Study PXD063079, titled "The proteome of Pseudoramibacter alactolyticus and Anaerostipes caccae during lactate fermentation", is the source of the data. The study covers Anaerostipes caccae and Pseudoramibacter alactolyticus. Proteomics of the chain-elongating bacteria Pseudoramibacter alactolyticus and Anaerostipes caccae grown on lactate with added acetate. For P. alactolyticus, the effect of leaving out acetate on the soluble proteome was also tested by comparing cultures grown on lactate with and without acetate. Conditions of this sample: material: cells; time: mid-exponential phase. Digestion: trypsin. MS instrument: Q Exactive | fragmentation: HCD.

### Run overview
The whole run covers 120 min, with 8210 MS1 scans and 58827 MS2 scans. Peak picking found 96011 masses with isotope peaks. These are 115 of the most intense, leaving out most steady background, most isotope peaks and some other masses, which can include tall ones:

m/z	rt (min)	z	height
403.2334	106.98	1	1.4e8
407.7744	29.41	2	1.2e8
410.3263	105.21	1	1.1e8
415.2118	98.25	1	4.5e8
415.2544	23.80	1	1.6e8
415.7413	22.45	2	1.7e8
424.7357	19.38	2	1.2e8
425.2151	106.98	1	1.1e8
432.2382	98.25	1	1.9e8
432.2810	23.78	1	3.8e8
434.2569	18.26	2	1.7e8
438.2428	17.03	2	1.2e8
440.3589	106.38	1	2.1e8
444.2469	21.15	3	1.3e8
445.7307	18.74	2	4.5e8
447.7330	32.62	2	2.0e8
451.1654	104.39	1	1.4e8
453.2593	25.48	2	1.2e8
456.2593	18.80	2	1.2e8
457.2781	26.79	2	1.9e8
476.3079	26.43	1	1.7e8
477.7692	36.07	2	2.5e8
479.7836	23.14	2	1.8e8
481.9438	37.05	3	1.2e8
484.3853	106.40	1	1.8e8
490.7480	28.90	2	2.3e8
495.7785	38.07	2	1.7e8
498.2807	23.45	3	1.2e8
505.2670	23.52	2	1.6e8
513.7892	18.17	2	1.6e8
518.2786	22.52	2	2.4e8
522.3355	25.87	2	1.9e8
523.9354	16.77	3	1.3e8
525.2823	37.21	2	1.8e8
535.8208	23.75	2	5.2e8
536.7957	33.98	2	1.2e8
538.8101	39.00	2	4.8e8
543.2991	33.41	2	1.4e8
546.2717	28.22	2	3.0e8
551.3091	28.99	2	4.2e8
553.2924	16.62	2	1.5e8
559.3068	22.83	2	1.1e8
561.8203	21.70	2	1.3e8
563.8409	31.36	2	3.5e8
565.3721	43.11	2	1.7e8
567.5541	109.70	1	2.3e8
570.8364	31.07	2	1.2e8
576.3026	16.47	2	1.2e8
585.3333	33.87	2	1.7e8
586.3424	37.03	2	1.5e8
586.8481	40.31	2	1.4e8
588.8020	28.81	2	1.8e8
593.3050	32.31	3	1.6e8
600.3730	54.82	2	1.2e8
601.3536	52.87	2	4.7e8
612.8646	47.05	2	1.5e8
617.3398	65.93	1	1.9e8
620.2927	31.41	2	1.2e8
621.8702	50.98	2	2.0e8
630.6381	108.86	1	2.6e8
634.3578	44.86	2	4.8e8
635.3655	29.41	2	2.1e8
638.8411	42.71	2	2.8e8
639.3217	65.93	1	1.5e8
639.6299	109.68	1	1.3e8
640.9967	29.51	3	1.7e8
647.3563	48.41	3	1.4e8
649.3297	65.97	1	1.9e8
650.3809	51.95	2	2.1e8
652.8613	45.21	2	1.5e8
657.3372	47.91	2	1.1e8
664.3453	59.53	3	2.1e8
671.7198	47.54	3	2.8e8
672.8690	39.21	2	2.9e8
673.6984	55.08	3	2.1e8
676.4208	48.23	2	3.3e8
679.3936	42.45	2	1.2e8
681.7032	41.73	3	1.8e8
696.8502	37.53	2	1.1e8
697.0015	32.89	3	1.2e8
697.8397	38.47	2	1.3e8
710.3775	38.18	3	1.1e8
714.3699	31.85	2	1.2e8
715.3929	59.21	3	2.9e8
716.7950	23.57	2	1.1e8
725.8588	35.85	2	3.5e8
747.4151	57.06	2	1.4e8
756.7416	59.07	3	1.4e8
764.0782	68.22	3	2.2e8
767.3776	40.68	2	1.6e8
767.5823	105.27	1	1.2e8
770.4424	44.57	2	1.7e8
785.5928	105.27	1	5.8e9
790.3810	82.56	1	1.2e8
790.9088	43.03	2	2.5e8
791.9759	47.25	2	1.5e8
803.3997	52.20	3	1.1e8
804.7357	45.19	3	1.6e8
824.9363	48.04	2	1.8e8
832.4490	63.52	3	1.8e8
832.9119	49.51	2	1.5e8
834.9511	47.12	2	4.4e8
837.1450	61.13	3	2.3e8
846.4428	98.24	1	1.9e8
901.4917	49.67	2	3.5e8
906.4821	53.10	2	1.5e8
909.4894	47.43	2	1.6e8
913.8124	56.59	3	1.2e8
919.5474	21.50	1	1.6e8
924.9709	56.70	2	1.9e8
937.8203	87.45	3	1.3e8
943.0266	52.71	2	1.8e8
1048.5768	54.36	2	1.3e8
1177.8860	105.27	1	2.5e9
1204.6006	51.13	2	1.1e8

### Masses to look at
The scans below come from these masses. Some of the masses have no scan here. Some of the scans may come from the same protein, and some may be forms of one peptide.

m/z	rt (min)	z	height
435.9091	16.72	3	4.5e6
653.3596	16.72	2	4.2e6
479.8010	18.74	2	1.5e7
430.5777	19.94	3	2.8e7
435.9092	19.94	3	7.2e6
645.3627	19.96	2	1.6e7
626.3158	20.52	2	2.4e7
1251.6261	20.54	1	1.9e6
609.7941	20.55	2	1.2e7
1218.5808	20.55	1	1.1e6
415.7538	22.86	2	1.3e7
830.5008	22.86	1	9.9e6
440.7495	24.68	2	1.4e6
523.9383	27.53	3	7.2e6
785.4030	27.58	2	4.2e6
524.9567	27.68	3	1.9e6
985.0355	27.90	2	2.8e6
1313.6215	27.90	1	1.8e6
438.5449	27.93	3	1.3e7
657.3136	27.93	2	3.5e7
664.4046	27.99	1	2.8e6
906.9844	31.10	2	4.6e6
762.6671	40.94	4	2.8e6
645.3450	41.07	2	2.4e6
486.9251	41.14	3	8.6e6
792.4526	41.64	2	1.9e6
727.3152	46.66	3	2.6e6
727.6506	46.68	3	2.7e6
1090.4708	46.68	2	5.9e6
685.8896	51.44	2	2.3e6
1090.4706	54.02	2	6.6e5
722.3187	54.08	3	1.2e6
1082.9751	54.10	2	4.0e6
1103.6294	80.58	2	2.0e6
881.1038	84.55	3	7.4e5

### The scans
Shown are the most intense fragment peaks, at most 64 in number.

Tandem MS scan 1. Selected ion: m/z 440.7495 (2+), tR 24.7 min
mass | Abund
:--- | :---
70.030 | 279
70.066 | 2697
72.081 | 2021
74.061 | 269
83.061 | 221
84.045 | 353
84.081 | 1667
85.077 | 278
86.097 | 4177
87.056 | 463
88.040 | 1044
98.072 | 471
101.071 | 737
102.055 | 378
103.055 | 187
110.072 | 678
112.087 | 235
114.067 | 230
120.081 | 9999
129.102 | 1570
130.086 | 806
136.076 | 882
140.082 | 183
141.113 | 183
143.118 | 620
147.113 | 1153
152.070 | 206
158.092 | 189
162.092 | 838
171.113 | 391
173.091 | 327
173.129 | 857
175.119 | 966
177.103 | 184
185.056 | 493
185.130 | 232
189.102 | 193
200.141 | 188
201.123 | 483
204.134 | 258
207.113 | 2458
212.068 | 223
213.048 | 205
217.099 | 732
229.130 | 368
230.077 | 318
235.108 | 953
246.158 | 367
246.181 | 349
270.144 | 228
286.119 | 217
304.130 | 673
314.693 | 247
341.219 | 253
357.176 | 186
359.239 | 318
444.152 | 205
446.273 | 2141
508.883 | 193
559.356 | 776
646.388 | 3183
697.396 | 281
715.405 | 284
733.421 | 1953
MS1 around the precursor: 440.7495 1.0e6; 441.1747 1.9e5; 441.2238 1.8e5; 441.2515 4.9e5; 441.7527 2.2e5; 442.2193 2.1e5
Peaks accounted for:
  86.097 Imm-L/I
  112.087 Imm-R-NH3
  120.081 Imm-F
  158.092 y1-NH3
  173.129 int(SL-CO)
  175.119 y1
  185.130 int(IA)
  201.123 int(SL)
  207.113 a2
  217.099 b2-H2O
  229.130 y2-NH3
  235.108 b2
  246.158 y2
  304.130 b3-H2O
  314.693 y6-H2O(2+)
  359.239 y3
  446.273 y4
  559.356 y5
  646.388 y6
  715.405 y7-H2O
  733.421 y7
First choice: FSSLSIAR (99%)
Protein: 2-succinyl-5-enolpyruvyl-6-hydroxy-3-cyclohexene-1-carboxylic-acid synthase (ANACAC_00199, B0M997, Anaerostipes caccae)

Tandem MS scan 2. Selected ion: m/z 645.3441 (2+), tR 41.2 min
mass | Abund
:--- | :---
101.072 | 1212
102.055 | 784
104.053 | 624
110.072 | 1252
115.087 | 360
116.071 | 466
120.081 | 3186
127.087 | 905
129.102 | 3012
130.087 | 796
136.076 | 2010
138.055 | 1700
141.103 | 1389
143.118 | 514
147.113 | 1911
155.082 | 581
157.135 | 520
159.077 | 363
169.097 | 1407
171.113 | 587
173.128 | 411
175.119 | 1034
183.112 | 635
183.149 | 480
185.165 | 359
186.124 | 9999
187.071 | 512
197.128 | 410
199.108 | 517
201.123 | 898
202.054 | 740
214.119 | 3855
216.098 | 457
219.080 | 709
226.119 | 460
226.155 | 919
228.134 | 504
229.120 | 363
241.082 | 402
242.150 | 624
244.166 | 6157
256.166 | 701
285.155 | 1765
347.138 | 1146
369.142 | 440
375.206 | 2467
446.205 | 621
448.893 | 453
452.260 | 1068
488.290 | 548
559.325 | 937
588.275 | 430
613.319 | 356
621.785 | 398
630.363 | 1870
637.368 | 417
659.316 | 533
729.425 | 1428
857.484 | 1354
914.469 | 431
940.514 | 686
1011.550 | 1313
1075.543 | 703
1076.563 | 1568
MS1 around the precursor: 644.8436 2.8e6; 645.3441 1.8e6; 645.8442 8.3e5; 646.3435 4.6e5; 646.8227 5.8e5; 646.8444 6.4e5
Peaks accounted for: none
First choice: not identified
A peptide near this m/z would explain some peaks: NVAM(ox)QVAAIMPK [z=2] - y1 147.113, b2 214.119, y2 244.166, b3 285.155, y3 375.206, y4 488.290, y5 559.325, y6 630.363, b6 659.316

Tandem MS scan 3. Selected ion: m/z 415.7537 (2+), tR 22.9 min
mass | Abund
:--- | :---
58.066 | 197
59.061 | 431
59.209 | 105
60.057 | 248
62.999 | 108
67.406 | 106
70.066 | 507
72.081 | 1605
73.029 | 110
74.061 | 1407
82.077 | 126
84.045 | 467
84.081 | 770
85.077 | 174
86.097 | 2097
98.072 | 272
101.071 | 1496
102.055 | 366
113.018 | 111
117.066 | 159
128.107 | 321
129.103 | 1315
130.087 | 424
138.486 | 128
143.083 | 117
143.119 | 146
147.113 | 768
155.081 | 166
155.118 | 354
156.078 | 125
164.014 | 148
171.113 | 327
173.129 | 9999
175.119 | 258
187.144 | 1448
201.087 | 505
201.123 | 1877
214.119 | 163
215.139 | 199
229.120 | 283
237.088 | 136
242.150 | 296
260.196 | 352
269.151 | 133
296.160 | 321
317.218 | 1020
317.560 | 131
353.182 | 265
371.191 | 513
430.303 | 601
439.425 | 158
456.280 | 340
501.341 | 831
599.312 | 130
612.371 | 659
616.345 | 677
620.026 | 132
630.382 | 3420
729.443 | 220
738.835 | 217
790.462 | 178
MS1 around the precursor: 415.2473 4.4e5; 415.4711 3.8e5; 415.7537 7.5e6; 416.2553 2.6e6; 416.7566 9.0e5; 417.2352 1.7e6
Peaks accounted for:
  72.081 Imm-V
  74.061 a1
  84.045 Imm-E-H2O
  84.081 Imm-K-NH3
  86.097 Imm-L/I
  102.055 Imm-E
  129.103 y1-H2O
  130.087 y1-NH3
  143.119 int(LG-CO)
  147.113 y1
  171.113 int(LG)
  173.129 a2
  201.087 int(EA)
  201.123 b2
  229.120 int(VE)
  242.150 int(ALG)
  260.196 y2
  317.218 y3
  371.191 int(EALG)
  430.303 y4
  501.341 y5
  612.371 y6-H2O
  630.382 y6
  729.443 y7
First choice: TVEALGLK (99%)
Protein: Large ribosomal subunit protein uL30 (rpmD, B0MGV5, Anaerostipes caccae)

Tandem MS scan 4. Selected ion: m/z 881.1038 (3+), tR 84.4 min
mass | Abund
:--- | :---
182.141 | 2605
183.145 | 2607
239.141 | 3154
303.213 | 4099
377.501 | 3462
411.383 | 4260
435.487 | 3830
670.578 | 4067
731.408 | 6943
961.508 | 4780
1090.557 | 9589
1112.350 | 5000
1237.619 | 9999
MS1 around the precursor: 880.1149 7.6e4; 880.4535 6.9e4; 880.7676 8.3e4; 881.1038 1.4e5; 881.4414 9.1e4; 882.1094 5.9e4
Peaks accounted for:
  303.213 y2
  731.408 y6
  961.508 y8
  1090.557 y9
  1237.619 y10
First choice: EAKEEGFDEIAALFEMVADIEKR isolated at M+1 (60%)
Protein: Rubrerythrin (ANACAC_02855, B0MH93, Anaerostipes caccae), if the peptide is right

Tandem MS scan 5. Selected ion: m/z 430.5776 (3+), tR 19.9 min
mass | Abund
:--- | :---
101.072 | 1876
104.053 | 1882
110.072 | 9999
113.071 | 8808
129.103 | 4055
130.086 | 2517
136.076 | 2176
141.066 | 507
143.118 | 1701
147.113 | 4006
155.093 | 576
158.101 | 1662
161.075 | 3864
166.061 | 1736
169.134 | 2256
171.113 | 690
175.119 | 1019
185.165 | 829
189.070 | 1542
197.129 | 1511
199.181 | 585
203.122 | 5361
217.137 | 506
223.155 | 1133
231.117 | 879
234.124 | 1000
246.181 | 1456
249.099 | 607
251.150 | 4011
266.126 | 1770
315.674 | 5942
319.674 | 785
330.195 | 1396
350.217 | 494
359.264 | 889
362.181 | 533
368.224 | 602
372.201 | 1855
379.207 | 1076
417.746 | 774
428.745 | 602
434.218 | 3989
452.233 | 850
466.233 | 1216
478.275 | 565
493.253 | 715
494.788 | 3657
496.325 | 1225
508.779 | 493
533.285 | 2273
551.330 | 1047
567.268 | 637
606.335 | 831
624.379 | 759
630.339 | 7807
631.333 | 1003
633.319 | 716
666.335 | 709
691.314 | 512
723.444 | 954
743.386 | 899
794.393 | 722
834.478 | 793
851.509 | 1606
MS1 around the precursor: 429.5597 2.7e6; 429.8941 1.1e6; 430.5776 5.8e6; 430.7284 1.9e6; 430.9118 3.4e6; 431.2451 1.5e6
Peaks accounted for:
  101.072 Imm-Q
  104.053 Imm-M
  110.072 Imm-H
  129.103 y1-H2O
  130.086 y1-NH3
  147.113 y1
  161.075 a2
  189.070 b2
  246.181 y2
  330.195 y8(3+)
  350.217 int(HLV)
  359.264 y3
  379.207 int(IHQ)
  417.746 y7-NH3(2+)
  466.233 b8(2+)
  478.275 int(IHQV)
  493.253 int(HQVQ)
  494.788 y8(2+)
  496.325 y4
  551.330 y9(2+)
  567.268 b5
  624.379 y5
  666.335 b6
  723.444 y6
  794.393 b7
  834.478 y7-NH3
  851.509 y7
First choice: GMIHQVQHLVK (99%)
Protein: Large ribosomal subunit protein uL30 (rpmD, B0MGV5, Anaerostipes caccae)

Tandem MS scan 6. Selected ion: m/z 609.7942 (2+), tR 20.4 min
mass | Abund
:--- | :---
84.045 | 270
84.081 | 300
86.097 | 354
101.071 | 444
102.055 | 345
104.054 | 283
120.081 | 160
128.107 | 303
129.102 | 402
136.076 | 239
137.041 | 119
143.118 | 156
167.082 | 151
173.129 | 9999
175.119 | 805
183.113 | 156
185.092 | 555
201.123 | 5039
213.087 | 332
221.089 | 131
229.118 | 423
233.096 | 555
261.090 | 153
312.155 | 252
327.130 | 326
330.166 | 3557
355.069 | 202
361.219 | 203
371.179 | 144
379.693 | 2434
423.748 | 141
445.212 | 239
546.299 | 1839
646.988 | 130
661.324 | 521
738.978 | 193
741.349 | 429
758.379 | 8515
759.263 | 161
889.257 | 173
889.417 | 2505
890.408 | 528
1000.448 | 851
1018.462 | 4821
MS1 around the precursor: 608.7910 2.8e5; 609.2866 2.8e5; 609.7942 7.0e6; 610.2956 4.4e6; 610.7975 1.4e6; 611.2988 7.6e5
Peaks accounted for:
  84.045 Imm-E-H2O
  102.055 Imm-E
  104.054 Imm-M
  173.129 a2
  175.119 y1
  183.113 b2-H2O
  185.092 int(PD-CO)
  201.123 b2
  213.087 int(PD)
  229.118 int(VE)
  233.096 int(EM-CO)
  261.090 int(EM)
  312.155 b3-H2O
  327.130 int(PDN)
  330.166 b3
  361.219 y3
  371.179 y7-NH3(2+)
  379.693 y7(2+)
  445.212 y8(2+)
  546.299 y5
  661.324 y6
  741.349 y7-NH3
  758.379 y7
  889.417 y8
  1000.448 y9-H2O
  1018.462 y9
First choice: TVEMPDNASVR (99%)
Protein: Large ribosomal subunit protein uL30 (rpmD, B0MGV5, Anaerostipes caccae)

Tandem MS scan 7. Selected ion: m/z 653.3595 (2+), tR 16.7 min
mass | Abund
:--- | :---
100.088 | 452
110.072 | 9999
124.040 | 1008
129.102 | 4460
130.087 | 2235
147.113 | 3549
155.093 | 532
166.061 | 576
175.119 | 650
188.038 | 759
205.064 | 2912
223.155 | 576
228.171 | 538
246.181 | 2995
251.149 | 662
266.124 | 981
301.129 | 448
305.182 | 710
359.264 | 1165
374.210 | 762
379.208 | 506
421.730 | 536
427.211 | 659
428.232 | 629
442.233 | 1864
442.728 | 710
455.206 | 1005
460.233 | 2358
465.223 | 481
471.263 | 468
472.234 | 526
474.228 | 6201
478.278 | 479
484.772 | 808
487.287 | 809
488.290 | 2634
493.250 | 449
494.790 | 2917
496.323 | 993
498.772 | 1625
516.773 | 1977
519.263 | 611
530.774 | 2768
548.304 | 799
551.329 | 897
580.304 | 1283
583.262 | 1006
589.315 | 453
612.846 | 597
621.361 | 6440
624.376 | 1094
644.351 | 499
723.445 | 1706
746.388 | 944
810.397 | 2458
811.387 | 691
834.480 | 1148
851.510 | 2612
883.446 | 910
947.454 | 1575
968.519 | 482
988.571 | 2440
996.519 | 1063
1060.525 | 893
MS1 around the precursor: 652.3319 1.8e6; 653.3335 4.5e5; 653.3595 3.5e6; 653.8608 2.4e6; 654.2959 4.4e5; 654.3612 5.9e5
Compared with scan 5, the neutral mass is about 15.99 Da heavier. Recurring here: scan 5's y2, y3, y4, y5, y6, y7, y8(2+) and y9(2+). Shifted by that mass, divided by the ion's charge: scan 5's b2 to 205.064, b5 to 583.262, b7 to 810.397, b8(2+) to 474.228.
Peaks accounted for:
  110.072 Imm-H
  129.102 y1-H2O
  130.087 y1-NH3
  147.113 y1
  205.064 b2
  223.155 int(IH-CO)
  228.171 y2-H2O
  246.181 y2
  251.149 int(IH)
  266.124 int(HQ)
  359.264 y3
  379.208 int(IHQ)
  427.211 a4
  455.206 b4
  465.223 b8-H2O(2+)
  474.228 b8(2+)
  478.278 int(IHQV)
  493.250 int(HQVQ)
  494.790 y8(2+)
  496.323 y4
  519.263 b5-CH4SO
  530.774 b9(2+)
  551.329 y9(2+)
  580.304 b10(2+)
  583.262 b5
  621.361 precursor-CH4SO(2+)
  624.376 y5
  644.351 precursor-H2O(2+)
  723.445 y6
  810.397 b7
  834.480 y7-NH3
  851.510 y7
  947.454 b8
  988.571 y8
  1060.525 b9
First choice: GM(ox)IHQVQHLVK (99%)
Protein: Large ribosomal subunit protein uL30 (rpmD, B0MGV5, Anaerostipes caccae)

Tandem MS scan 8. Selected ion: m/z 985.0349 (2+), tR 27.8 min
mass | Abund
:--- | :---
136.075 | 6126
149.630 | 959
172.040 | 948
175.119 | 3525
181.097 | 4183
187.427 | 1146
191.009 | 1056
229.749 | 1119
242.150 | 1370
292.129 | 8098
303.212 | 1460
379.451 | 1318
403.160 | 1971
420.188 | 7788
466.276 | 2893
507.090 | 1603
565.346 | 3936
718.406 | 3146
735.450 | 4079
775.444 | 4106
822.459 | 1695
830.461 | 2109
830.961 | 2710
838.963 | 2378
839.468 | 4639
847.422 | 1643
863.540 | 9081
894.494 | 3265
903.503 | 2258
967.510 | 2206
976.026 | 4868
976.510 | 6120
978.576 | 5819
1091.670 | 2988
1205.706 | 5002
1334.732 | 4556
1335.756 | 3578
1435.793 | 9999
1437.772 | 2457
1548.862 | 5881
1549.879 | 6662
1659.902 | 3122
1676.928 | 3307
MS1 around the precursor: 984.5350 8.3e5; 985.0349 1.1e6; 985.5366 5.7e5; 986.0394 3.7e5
Peaks accounted for:
  136.075 Imm-Y
  175.119 y1
  242.150 int(QL)
  292.129 b2
  303.212 y2
  403.160 b3-NH3
  420.188 b3
  466.276 y3
  565.346 y4
  718.406 y12(2+)
  735.450 y6
  830.461 y14-NH3(2+)
  830.961 y14-NH3(2+) iso1
  838.963 y14(2+)
  839.468 y14(2+) iso1
  863.540 y7
  894.494 y15-NH3(2+)
  976.026 precursor-NH3(2+)
  978.576 y8
  1091.670 y9
  1205.706 y10
  1334.732 y11
  1435.793 y12
  1548.862 y13
  1659.902 y14-NH3
  1676.928 y14
First choice: YQQLTENIDKGIVYKR isolated at M+1 (99%)
Protein: Rubrerythrin (ANACAC_02855, B0MH93, Anaerostipes caccae)

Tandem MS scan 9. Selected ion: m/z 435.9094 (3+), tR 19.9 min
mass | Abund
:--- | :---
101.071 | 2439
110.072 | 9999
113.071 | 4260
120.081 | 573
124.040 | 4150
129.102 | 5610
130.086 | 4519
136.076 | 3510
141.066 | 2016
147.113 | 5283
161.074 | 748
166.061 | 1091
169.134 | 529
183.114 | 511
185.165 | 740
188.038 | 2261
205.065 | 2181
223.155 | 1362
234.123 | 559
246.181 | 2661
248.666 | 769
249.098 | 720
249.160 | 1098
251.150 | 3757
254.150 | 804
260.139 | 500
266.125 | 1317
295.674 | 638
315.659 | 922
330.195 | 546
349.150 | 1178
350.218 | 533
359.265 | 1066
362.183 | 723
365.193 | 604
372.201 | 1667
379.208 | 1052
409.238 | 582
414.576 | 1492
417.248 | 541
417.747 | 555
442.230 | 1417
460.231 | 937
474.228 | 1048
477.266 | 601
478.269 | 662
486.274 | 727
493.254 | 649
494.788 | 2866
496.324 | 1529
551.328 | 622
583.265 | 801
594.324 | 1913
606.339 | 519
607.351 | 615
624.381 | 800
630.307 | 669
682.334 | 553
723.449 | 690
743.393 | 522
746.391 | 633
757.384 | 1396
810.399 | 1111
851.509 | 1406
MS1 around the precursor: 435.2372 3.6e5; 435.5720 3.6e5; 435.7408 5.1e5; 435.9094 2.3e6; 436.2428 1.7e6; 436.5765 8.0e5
Same neutral mass as scan 7, in a different charge state, but 3 min later. The peaks in common include scan 7's y2, y3, y4, y5, y6, y7, y8(2+) and y9(2+).
Peaks accounted for:
  101.071 Imm-Q
  110.072 Imm-H
  129.102 y1-H2O
  130.086 y1-NH3
  141.066 b2-CH4SO
  147.113 y1
  205.065 b2
  223.155 int(IH-CO)
  246.181 y2
  248.666 y4(2+)
  251.150 int(IH)
  254.150 b3-CH4SO
  266.125 int(HQ)
  330.195 y8(3+)
  350.218 int(HLV)
  359.265 y3
  365.193 int(HQV)
  379.208 int(IHQ)
  414.576 precursor-CH4SO(3+)
  417.747 y7-NH3(2+)
  474.228 b8(2+)
  486.274 y8-NH3(2+)
  493.254 int(HQVQ)
  494.788 y8(2+)
  496.324 y4
  551.328 y9(2+)
  583.265 b5
  607.351 y5-NH3
  624.381 y5
  682.334 b6
  723.449 y6
  746.391 b7-CH4SO
  810.399 b7
  851.509 y7
First choice: GM(ox)IHQVQHLVK (99%)
Protein: Large ribosomal subunit protein uL30 (rpmD, B0MGV5, Anaerostipes caccae)

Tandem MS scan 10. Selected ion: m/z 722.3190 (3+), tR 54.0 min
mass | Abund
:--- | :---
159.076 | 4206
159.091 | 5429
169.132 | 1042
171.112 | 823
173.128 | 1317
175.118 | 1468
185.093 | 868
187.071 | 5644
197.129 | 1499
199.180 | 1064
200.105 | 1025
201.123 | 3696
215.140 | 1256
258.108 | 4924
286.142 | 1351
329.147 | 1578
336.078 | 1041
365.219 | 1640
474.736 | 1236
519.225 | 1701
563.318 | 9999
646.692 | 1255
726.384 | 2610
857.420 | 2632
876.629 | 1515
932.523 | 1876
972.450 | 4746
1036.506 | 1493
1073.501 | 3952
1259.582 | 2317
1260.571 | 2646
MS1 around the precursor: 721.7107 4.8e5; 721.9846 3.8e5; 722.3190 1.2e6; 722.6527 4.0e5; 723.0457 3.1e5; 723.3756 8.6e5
Peaks accounted for:
  159.076 a2
  159.091 Imm-W
  187.071 b2
  200.105 int(AAG)
  201.123 y2-NH3
  258.108 b3
  329.147 b4
  365.219 y3
  563.318 y5
  726.384 y6
  857.420 y7
  972.450 y8
  1073.501 y9
  1259.582 y10
First choice: DAAAGENFEWTDMYPTFAK isolated at M+1 (98%)
Protein: Rubrerythrin (ANACAC_02855, B0MH93, Anaerostipes caccae)

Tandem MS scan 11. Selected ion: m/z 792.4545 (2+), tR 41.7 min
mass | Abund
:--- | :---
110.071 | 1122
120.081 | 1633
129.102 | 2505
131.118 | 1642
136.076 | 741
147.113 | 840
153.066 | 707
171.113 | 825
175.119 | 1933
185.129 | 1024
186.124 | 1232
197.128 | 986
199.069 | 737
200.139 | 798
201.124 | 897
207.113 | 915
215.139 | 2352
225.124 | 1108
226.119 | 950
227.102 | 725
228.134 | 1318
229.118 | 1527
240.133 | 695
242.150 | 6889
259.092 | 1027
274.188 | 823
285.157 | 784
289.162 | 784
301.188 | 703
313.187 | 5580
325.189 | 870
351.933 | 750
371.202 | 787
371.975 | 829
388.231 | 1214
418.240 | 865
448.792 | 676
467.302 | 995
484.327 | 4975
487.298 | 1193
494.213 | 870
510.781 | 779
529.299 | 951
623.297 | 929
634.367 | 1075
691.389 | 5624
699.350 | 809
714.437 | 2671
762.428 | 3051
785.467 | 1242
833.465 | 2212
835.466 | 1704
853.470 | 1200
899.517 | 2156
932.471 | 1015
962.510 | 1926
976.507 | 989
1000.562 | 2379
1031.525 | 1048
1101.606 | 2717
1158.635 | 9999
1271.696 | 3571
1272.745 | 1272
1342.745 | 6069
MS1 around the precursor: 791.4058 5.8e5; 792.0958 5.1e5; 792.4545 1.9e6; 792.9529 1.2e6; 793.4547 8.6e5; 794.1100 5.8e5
Peaks accounted for:
  171.113 int(LG)
  175.119 y1
  185.129 int(AL)
  197.128 int(VP)
  225.124 b2-NH3
  242.150 b2
  274.188 y2
  313.187 b3
  467.302 y4-NH3
  484.327 y4
  714.437 y6
  785.467 y7
  899.517 y8
  1000.562 y9
  1101.606 y10
  1158.635 y11
  1271.696 y12
  1342.745 y13
First choice: LQALGTTNAMVPIVR (99%)
Protein: PTS system mannose/fructose/sorbose family IID component (ANACAC_01973, B0MEH8, Anaerostipes caccae)

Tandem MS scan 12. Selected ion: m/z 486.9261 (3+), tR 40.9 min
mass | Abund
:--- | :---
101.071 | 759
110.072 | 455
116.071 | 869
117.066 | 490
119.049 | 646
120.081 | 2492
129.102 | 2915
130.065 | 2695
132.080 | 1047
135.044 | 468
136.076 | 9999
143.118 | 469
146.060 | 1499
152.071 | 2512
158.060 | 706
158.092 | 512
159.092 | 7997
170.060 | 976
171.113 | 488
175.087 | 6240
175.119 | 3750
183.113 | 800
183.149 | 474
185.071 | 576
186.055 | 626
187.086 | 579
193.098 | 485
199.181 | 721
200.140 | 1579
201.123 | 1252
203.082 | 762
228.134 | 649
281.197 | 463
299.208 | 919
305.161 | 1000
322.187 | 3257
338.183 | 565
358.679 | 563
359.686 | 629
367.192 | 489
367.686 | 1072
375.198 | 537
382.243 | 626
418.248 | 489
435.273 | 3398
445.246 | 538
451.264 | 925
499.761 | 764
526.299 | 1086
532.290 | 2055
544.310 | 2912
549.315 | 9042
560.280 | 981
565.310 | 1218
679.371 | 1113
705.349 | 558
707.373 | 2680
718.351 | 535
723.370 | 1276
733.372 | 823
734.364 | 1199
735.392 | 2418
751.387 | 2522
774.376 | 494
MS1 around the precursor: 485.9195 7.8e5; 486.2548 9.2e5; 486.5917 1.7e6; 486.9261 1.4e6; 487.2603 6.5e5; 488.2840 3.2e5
Peaks accounted for: none
First choice: not identified

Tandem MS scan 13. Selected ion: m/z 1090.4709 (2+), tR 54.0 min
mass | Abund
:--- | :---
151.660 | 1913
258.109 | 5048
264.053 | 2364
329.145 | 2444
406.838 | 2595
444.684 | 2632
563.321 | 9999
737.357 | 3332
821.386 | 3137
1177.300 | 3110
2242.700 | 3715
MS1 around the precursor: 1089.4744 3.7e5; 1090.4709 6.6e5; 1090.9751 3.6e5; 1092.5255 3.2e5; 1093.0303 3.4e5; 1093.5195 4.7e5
Peaks accounted for:
  258.109 b3
  329.145 b4
  563.321 y5
First choice: DAAAGENFEWTDM(ox)YPTFAK (60%)
Protein: Rubrerythrin (ANACAC_02855, B0MH93, Anaerostipes caccae), if the peptide is right

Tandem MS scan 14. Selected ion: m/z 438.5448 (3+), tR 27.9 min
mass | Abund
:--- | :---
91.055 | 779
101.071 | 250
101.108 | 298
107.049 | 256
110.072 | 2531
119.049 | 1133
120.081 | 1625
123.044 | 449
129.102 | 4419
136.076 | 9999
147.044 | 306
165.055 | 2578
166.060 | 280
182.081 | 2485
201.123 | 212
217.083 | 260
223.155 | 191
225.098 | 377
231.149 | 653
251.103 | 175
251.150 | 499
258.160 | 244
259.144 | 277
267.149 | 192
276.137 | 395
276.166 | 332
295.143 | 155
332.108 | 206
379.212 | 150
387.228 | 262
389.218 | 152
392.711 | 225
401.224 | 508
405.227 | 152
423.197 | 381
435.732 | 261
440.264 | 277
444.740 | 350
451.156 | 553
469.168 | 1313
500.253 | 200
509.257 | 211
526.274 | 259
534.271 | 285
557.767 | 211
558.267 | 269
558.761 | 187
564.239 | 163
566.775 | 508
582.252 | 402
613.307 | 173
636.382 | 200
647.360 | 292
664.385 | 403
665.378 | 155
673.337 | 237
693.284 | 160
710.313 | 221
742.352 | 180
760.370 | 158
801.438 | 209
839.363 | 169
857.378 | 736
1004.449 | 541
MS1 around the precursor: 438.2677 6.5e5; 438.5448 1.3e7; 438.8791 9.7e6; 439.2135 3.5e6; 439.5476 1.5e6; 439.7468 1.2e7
Peaks accounted for:
  101.071 Imm-Q
  101.108 a1
  110.072 Imm-H
  120.081 Imm-F
  136.076 Imm-Y
  182.081 y1
  217.083 int(SE)
  223.155 int(IH-CO)
  225.098 int(HS)
  251.150 int(IH)
  258.160 b2-H2O
  259.144 b2-NH3
  267.149 b4-H2O(2+)
  276.166 b2
  295.143 int(FF)
  332.108 int(SED)
  379.212 int(QIH)
  389.218 int(FQI)
  392.711 b6-NH3(2+)
  401.224 b6(2+)
  405.227 b3-H2O
  435.732 b7-H2O(2+)
  444.740 b7(2+)
  469.168 int(HSED)
  500.253 b8-H2O(2+)
  509.257 b8(2+)
  526.274 int(FQIH)
  534.271 b4-NH3
  557.767 b9-H2O(2+)
  558.267 b9-NH3(2+)
  566.775 b9(2+)
  636.382 a5
  647.360 b5-NH3
  664.385 b5
  801.438 b6
First choice: KFFQIHSEDY (99%)
Protein: Rubrerythrin (ANACAC_02855, B0MH93, Anaerostipes caccae)

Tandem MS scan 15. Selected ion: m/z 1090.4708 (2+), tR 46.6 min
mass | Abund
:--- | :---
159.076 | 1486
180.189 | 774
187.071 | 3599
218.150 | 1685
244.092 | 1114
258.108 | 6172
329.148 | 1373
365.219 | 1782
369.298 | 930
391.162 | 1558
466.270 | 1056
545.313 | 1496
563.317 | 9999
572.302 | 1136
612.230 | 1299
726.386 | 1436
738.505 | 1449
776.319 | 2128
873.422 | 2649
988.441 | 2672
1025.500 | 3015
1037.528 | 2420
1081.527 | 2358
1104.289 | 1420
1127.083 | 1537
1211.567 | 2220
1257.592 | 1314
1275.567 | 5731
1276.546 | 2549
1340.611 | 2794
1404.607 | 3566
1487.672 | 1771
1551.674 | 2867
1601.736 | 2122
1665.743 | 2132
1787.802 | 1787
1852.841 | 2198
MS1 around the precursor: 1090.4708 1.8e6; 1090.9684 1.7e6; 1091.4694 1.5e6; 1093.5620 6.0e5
Peaks accounted for:
  159.076 a2
  187.071 b2
  218.150 y2
  244.092 int(EN)
  258.108 b3
  329.148 b4
  365.219 y3
  391.162 int(ENF)
  466.270 y4
  545.313 y5-H2O
  563.317 y5
  612.230 b7-NH3
  726.386 y6
  776.319 b8
  873.422 y7
  988.441 y8
  1025.500 y9-CH4SO
  1211.567 y10-CH4SO
  1275.567 y10
  1340.611 y11-CH4SO
  1404.607 y11
  1551.674 y12
  1601.736 y13-CH4SO
  1665.743 y13
First choice: DAAAGENFEWTDM(ox)YPTFAK (99%)
Protein: Rubrerythrin (ANACAC_02855, B0MH93, Anaerostipes caccae)

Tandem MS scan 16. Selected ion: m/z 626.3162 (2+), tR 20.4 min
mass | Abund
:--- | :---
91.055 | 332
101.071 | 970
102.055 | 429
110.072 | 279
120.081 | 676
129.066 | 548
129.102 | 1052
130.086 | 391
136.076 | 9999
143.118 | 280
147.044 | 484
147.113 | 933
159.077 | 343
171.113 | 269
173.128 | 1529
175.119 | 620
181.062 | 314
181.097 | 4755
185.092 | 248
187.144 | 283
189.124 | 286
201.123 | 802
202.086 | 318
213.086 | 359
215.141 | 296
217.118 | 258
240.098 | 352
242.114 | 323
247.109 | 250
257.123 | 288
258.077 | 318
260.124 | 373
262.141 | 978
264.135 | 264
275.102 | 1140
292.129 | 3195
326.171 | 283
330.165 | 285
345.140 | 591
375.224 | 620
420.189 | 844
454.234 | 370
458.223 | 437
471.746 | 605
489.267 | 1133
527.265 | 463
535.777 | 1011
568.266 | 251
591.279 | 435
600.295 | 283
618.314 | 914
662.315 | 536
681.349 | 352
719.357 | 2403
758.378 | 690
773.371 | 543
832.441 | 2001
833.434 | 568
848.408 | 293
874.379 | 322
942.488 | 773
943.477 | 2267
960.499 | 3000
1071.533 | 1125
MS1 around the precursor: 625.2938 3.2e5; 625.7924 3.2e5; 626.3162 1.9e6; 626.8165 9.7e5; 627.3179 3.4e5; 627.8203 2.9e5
Peaks accounted for:
  101.071 Imm-Q
  102.055 Imm-E
  129.102 y1-H2O
  130.086 y1-NH3
  136.076 Imm-Y
  147.113 y1
  187.144 int(LT-CO)
  215.141 int(LT)
  257.123 int(QQ)
  262.141 y2
  264.135 a2
  275.102 b2-NH3
  292.129 b2
  345.140 int(TEN)
  375.224 y3
  420.189 b3
  458.223 int(LTEN)
  471.746 y8-H2O(2+)
  489.267 y4
  535.777 y9-H2O(2+)
  600.295 y5-H2O
  618.314 y5
  719.357 y6
  832.441 y7
  942.488 y8-H2O
  943.477 y8-NH3
  960.499 y8
  1071.533 y9-NH3
First choice: YQQLTENIDK (99%)
Protein: Rubrerythrin (ANACAC_02855, B0MH93, Anaerostipes caccae)

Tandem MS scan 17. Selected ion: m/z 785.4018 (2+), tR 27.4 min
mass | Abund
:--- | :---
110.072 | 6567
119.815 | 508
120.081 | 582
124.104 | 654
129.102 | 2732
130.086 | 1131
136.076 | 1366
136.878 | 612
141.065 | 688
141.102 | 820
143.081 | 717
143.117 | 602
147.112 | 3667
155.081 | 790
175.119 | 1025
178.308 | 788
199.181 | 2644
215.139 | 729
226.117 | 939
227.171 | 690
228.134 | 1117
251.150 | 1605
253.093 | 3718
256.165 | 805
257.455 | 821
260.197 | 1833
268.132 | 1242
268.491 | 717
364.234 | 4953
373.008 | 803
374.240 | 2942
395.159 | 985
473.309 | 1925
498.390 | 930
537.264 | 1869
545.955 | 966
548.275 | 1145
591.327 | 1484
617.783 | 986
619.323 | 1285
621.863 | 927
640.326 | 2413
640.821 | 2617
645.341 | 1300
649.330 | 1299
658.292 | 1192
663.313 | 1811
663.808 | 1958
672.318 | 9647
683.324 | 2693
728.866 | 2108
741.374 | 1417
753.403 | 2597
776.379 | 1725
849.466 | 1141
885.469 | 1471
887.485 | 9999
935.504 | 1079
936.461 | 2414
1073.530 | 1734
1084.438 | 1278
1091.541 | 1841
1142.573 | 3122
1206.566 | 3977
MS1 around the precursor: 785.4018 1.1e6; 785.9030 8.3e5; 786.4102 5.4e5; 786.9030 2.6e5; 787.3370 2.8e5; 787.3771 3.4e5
Peaks accounted for:
  110.072 Imm-H
  129.102 y1-H2O
  130.086 y1-NH3
  147.112 y1
  199.181 a2
  228.134 int(NL)
  251.150 int(LH)
  253.093 int(HD)
  260.197 y2
  364.234 b3
  374.240 y3
  473.309 y4
  537.264 y10-H2O(2+)
  619.323 b6-CH4SO
  663.313 y12-H2O(2+)
  663.808 y12-NH3(2+)
  672.318 y12(2+)
  683.324 b6
  728.866 y13(2+)
  753.403 precursor-CH4SO(2+)
  887.485 y8
  1073.530 y10-H2O
  1091.541 y10
  1142.573 y11-CH4SO
  1206.566 y11
First choice: LLHDGM(ox)PSTEVNLK (99%)
Protein: Rubrerythrin (ANACAC_02855, B0MH93, Anaerostipes caccae)

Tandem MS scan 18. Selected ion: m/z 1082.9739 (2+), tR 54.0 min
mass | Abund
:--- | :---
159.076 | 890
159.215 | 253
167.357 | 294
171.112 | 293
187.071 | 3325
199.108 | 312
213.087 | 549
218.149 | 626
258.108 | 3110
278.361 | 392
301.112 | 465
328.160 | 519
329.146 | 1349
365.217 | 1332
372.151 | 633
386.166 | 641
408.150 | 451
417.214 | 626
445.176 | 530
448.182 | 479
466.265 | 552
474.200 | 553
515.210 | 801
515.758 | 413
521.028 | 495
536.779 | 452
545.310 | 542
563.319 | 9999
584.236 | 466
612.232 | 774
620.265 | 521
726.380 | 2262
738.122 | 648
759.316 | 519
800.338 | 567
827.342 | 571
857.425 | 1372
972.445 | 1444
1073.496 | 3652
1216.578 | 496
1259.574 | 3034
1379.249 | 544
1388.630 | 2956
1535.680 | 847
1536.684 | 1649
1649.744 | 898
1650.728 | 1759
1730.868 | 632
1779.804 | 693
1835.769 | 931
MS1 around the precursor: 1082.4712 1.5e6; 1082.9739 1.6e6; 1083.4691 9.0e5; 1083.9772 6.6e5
Peaks accounted for:
  159.076 a2
  171.112 int(PT-CO)
  187.071 b2
  199.108 int(PT)
  218.149 y2
  258.108 b3
  301.112 int(GEN)
  329.146 b4
  365.217 y3
  372.151 int(AGEN)
  386.166 b5
  417.214 int(PTFA)
  448.182 int(GENF)
  466.265 y4
  515.210 b6
  545.310 y5-H2O
  563.319 y5
  612.232 b7-NH3
  726.380 y6
  857.425 y7
  972.445 y8
  1073.496 y9
  1259.574 y10
  1388.630 y11
  1535.680 y12
  1536.684 y12 iso1
  1649.744 y13
  1835.769 y15
First choice: DAAAGENFEWTDMYPTFAK isolated at M+1 (99%)
Protein: Rubrerythrin (ANACAC_02855, B0MH93, Anaerostipes caccae)

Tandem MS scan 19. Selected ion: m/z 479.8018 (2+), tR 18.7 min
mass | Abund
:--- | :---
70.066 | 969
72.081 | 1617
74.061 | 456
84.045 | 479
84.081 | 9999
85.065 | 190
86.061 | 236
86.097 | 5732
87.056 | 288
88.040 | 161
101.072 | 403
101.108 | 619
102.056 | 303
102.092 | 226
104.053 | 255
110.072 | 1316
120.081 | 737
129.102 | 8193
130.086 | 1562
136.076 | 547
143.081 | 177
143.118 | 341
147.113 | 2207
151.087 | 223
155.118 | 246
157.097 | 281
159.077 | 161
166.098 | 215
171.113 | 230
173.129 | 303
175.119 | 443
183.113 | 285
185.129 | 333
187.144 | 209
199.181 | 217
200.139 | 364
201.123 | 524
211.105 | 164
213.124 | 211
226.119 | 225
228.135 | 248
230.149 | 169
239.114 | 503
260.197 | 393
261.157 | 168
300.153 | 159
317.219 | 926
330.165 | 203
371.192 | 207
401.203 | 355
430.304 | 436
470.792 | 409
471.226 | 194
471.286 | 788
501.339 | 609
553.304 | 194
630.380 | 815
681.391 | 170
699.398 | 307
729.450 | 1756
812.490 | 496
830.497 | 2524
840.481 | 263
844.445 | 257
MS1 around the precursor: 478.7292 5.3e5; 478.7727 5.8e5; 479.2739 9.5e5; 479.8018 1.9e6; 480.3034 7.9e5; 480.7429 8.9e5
Against scan 3, this peptide measures about 128.10 Da heavier. The peaks in common include scan 3's y1, y2, y3, y4, y5, y6 and y7.
Peaks accounted for:
  72.081 Imm-V
  74.061 Imm-T
  84.045 Imm-E-H2O
  84.081 Imm-K-NH3
  86.097 Imm-L/I
  101.108 a1
  102.056 Imm-E
  129.102 y1-H2O
  130.086 y1-NH3
  143.118 int(LG-CO)
  147.113 y1
  171.113 int(LG)
  173.129 int(TV-CO)
  183.113 int(TV-H2O)
  185.129 int(AL)
  201.123 int(TV)
  213.124 b2-NH3
  230.149 b2
  260.197 y2
  300.153 int(VEA)
  317.219 y3
  330.165 int(TVE)
  371.192 int(EALG)
  401.203 int(TVEA)
  430.304 y4
  470.792 precursor-H2O(2+)
  471.286 precursor-NH3(2+)
  501.339 y5
  630.380 y6
  681.391 b7-H2O
  699.398 b7
  729.450 y7
  812.490 b8
  830.497 y8
First choice: KTVEALGLK (99%)
Protein: Large ribosomal subunit protein uL30 (rpmD, B0MGV5, Anaerostipes caccae)

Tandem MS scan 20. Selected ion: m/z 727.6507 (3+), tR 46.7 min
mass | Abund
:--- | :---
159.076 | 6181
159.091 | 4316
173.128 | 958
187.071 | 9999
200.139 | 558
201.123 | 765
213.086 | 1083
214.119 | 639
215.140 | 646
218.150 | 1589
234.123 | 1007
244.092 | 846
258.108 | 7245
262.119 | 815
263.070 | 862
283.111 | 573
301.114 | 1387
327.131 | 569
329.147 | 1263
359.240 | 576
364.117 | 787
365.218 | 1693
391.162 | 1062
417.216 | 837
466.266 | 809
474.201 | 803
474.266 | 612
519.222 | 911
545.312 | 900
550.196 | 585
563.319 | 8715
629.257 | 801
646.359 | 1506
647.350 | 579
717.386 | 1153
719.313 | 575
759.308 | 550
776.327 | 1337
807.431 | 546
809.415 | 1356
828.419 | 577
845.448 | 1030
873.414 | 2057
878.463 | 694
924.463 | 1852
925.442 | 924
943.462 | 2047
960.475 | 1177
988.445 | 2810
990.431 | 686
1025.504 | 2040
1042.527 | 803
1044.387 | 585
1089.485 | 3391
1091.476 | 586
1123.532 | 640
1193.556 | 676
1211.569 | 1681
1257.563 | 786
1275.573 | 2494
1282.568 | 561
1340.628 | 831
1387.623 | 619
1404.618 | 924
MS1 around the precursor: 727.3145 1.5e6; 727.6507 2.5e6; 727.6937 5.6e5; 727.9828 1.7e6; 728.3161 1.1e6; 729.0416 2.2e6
Peaks accounted for:
  159.076 a2
  159.091 Imm-W
  187.071 b2
  200.139 y2-H2O
  201.123 y2-NH3
  214.119 int(AAA)
  218.150 y2
  234.123 int(NF-CO)
  244.092 int(EN)
  258.108 b3
  262.119 int(NF)
  263.070 int(DM(ox))
  301.114 int(GEN)
  329.147 b4
  364.117 int(TDM(ox))
  365.218 y3
  391.162 int(ENF)
  417.216 int(PTFA)
  466.266 y4
  545.312 y5-H2O
  550.196 int(WTDM(ox))
  563.319 y5
  629.257 b7
  776.327 b8
  809.415 y7-CH4SO
  873.414 y7
  988.445 y8
  1089.485 y9
  1211.569 y10-CH4SO
  1257.563 y10-H2O
  1275.573 y10
  1404.618 y11
First choice: DAAAGENFEWTDM(ox)YPTFAK isolated at M+1 (99%)
Protein: Rubrerythrin (ANACAC_02855, B0MH93, Anaerostipes caccae)

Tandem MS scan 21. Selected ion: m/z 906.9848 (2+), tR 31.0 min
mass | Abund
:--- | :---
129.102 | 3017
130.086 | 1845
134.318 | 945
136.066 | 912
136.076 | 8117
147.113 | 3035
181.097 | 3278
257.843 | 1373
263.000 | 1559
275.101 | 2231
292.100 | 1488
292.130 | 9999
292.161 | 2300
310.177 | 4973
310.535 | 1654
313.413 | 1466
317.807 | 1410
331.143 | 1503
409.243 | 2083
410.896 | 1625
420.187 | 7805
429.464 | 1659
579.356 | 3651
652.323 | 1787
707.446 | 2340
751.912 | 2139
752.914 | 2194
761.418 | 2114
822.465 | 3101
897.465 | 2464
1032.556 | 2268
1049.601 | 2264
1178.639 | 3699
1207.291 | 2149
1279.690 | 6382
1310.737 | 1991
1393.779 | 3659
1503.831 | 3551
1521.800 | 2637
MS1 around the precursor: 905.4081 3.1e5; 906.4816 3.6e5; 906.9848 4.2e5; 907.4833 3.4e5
Peaks accounted for:
  129.102 y1-H2O
  130.086 y1-NH3
  136.076 Imm-Y
  147.113 y1
  275.101 b2-NH3
  292.130 b2
  310.177 y2
  409.243 y3
  420.187 b3
  579.356 y5
  707.446 y6
  751.912 y13-H2O(2+)
  822.465 y7
  897.465 precursor-H2O(2+)
  1049.601 y9
  1178.639 y10
  1279.690 y11
First choice: YQQLTENIDKGIVYK isolated at M+1 (99%)
Protein: Rubrerythrin (ANACAC_02855, B0MH93, Anaerostipes caccae)

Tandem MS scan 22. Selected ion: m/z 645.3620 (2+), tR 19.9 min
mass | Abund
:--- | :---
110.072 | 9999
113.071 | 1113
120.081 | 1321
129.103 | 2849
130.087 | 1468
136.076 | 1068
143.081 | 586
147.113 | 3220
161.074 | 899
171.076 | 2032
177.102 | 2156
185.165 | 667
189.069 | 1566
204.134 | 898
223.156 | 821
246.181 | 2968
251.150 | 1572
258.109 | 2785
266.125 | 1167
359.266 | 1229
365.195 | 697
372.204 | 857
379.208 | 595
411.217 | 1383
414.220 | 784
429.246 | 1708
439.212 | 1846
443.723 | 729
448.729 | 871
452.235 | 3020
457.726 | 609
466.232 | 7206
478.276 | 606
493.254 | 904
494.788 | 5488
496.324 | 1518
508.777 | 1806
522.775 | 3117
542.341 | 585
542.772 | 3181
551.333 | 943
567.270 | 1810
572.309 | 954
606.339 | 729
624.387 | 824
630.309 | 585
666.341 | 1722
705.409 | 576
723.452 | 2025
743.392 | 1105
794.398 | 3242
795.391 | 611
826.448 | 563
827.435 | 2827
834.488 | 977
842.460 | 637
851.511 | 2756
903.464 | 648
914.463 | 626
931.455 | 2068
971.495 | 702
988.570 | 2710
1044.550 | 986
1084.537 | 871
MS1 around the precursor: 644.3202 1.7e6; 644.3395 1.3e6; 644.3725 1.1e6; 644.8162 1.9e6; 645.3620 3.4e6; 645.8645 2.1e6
The same neutral mass as scan 5, at another charge and at about the same time. Shared peaks include that scan's y2, y3, y4, y5, y6, y7, y8(2+) and y9(2+).
Peaks accounted for:
  110.072 Imm-H
  129.103 y1-H2O
  130.087 y1-NH3
  147.113 y1
  161.074 a2
  189.069 b2
  223.156 int(IH-CO)
  246.181 y2
  251.150 int(IH)
  266.125 int(HQ)
  359.266 y3
  365.195 int(HQV)
  379.208 int(IHQ)
  411.217 a4
  439.212 b4
  466.232 b8(2+)
  478.276 int(IHQV)
  493.254 int(HQVQ)
  494.788 y8(2+)
  496.324 y4
  522.775 b9(2+)
  551.333 y9(2+)
  567.270 b5
  572.309 b10(2+)
  624.387 y5
  666.341 b6
  723.452 y6
  794.398 b7
  834.488 y7-NH3
  851.511 y7
  903.464 a8
  931.455 b8
  988.570 y8
  1044.550 b9
First choice: GMIHQVQHLVK (99%)
Protein: Large ribosomal subunit protein uL30 (rpmD, B0MGV5, Anaerostipes caccae)

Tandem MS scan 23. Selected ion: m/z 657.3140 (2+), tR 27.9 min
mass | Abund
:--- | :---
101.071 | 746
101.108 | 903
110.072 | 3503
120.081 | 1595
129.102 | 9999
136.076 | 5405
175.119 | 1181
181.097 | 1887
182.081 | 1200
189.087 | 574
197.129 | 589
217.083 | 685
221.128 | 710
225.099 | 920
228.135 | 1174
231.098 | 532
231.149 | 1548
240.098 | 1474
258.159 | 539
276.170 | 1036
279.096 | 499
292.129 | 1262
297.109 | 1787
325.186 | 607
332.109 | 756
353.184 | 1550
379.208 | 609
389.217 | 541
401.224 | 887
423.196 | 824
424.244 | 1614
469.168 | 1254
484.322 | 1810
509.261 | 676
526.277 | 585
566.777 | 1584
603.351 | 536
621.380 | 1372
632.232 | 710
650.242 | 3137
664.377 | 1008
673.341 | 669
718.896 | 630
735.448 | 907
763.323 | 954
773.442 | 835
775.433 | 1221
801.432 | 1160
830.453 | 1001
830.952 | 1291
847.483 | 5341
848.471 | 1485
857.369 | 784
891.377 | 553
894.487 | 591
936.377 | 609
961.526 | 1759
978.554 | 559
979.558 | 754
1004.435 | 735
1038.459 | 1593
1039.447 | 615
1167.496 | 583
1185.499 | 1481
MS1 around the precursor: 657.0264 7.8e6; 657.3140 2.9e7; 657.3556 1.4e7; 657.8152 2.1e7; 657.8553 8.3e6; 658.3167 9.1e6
Same neutral mass as scan 14, at another charge and at about the same time. The peaks in common include scan 14's b2, b5, b6, b6(2+), b8(2+), b9(2+) and y1.
Peaks accounted for:
  101.071 Imm-Q
  101.108 a1
  110.072 Imm-H
  120.081 Imm-F
  136.076 Imm-Y
  182.081 y1
  258.159 b2-H2O
  276.170 b2
  279.096 y2-H2O
  297.109 y2
  332.109 int(SED)
  379.208 int(QIH)
  389.217 int(FQI)
  401.224 b6(2+)
  469.168 int(HSED)
  509.261 b8(2+)
  526.277 int(FQIH)
  566.777 b9(2+)
  632.232 y5-H2O
  650.242 y5
  664.377 b5
  763.323 y6
  773.442 a6
  801.432 b6
  891.377 y7
  1038.459 y8
  1167.496 y9-H2O
  1185.499 y9
First choice: KFFQIHSEDY (99%)
Protein: Rubrerythrin (ANACAC_02855, B0MH93, Anaerostipes caccae)

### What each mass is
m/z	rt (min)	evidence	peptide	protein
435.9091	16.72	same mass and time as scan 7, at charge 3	GM(ox)IHQVQHLVK	rpmD
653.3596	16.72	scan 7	GM(ox)IHQVQHLVK	rpmD
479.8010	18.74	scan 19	KTVEALGLK	rpmD
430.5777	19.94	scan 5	GMIHQVQHLVK	rpmD
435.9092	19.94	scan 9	GM(ox)IHQVQHLVK	rpmD
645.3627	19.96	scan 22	GMIHQVQHLVK	rpmD
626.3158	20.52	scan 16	YQQLTENIDK	Rubrerythrin (B0MH93)
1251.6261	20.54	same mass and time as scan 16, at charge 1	YQQLTENIDK	Rubrerythrin (B0MH93)
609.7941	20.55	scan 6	TVEMPDNASVR	rpmD
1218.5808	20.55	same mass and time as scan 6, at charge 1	TVEMPDNASVR	rpmD
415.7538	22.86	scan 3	TVEALGLK	rpmD
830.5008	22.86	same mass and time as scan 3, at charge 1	TVEALGLK	rpmD
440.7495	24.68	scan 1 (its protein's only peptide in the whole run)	FSSLSIAR	2-succinyl-5-enolpyruvyl-6-hydroxy-3-cyclohexene-1-carboxylic-acid synthase (B0M997) (rests on one peptide)
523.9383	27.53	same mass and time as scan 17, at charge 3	LLHDGM(ox)PSTEVNLK	Rubrerythrin (B0MH93)
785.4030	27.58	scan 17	LLHDGM(ox)PSTEVNLK	Rubrerythrin (B0MH93)
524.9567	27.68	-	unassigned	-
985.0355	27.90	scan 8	YQQLTENIDKGIVYKR isolated at M+1	Rubrerythrin (B0MH93)
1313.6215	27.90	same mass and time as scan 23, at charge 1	KFFQIHSEDY	Rubrerythrin (B0MH93)
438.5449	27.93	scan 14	KFFQIHSEDY	Rubrerythrin (B0MH93)
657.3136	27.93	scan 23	KFFQIHSEDY	Rubrerythrin (B0MH93)
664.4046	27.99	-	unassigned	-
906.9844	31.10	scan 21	YQQLTENIDKGIVYK isolated at M+1	Rubrerythrin (B0MH93)
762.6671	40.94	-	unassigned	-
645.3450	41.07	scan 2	unassigned	-
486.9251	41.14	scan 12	unassigned	-
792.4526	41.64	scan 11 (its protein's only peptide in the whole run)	LQALGTTNAMVPIVR	PTS system mannose/fructose/sorbose family IID component (B0MEH8) (rests on one peptide)
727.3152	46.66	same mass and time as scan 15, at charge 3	DAAAGENFEWTDM(ox)YPTFAK	Rubrerythrin (B0MH93)
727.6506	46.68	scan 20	DAAAGENFEWTDM(ox)YPTFAK isolated at M+1	Rubrerythrin (B0MH93)
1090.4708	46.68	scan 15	DAAAGENFEWTDM(ox)YPTFAK	Rubrerythrin (B0MH93)
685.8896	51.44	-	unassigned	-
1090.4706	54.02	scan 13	DAAAGENFEWTDM(ox)YPTFAK (uncertain)	Rubrerythrin (B0MH93), if the peptide is right
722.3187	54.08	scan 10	DAAAGENFEWTDMYPTFAK isolated at M+1	Rubrerythrin (B0MH93)
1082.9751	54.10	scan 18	DAAAGENFEWTDMYPTFAK isolated at M+1	Rubrerythrin (B0MH93)
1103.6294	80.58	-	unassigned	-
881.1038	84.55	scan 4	EAKEEGFDEIAALFEMVADIEKR isolated at M+1 (uncertain)	Rubrerythrin (B0MH93), if the peptide is right

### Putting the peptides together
- Scans 3, 5, 6, 7, 9, 19 and 22: 4 peptides of Large ribosomal subunit protein uL30 (rpmD, B0MGV5, Anaerostipes caccae). These scans cover residues 24-32 and 37-58 of its 62 residues.
- Scans 8, 10, 14, 15, 16, 17, 18, 20, 21 and 23: 6 peptides of Rubrerythrin (ANACAC_02855, B0MH93, Anaerostipes caccae). These scans cover residues 63-95, 123-138 and 170-179 of its 179 residues. Scans 4 and 13 may belong here too.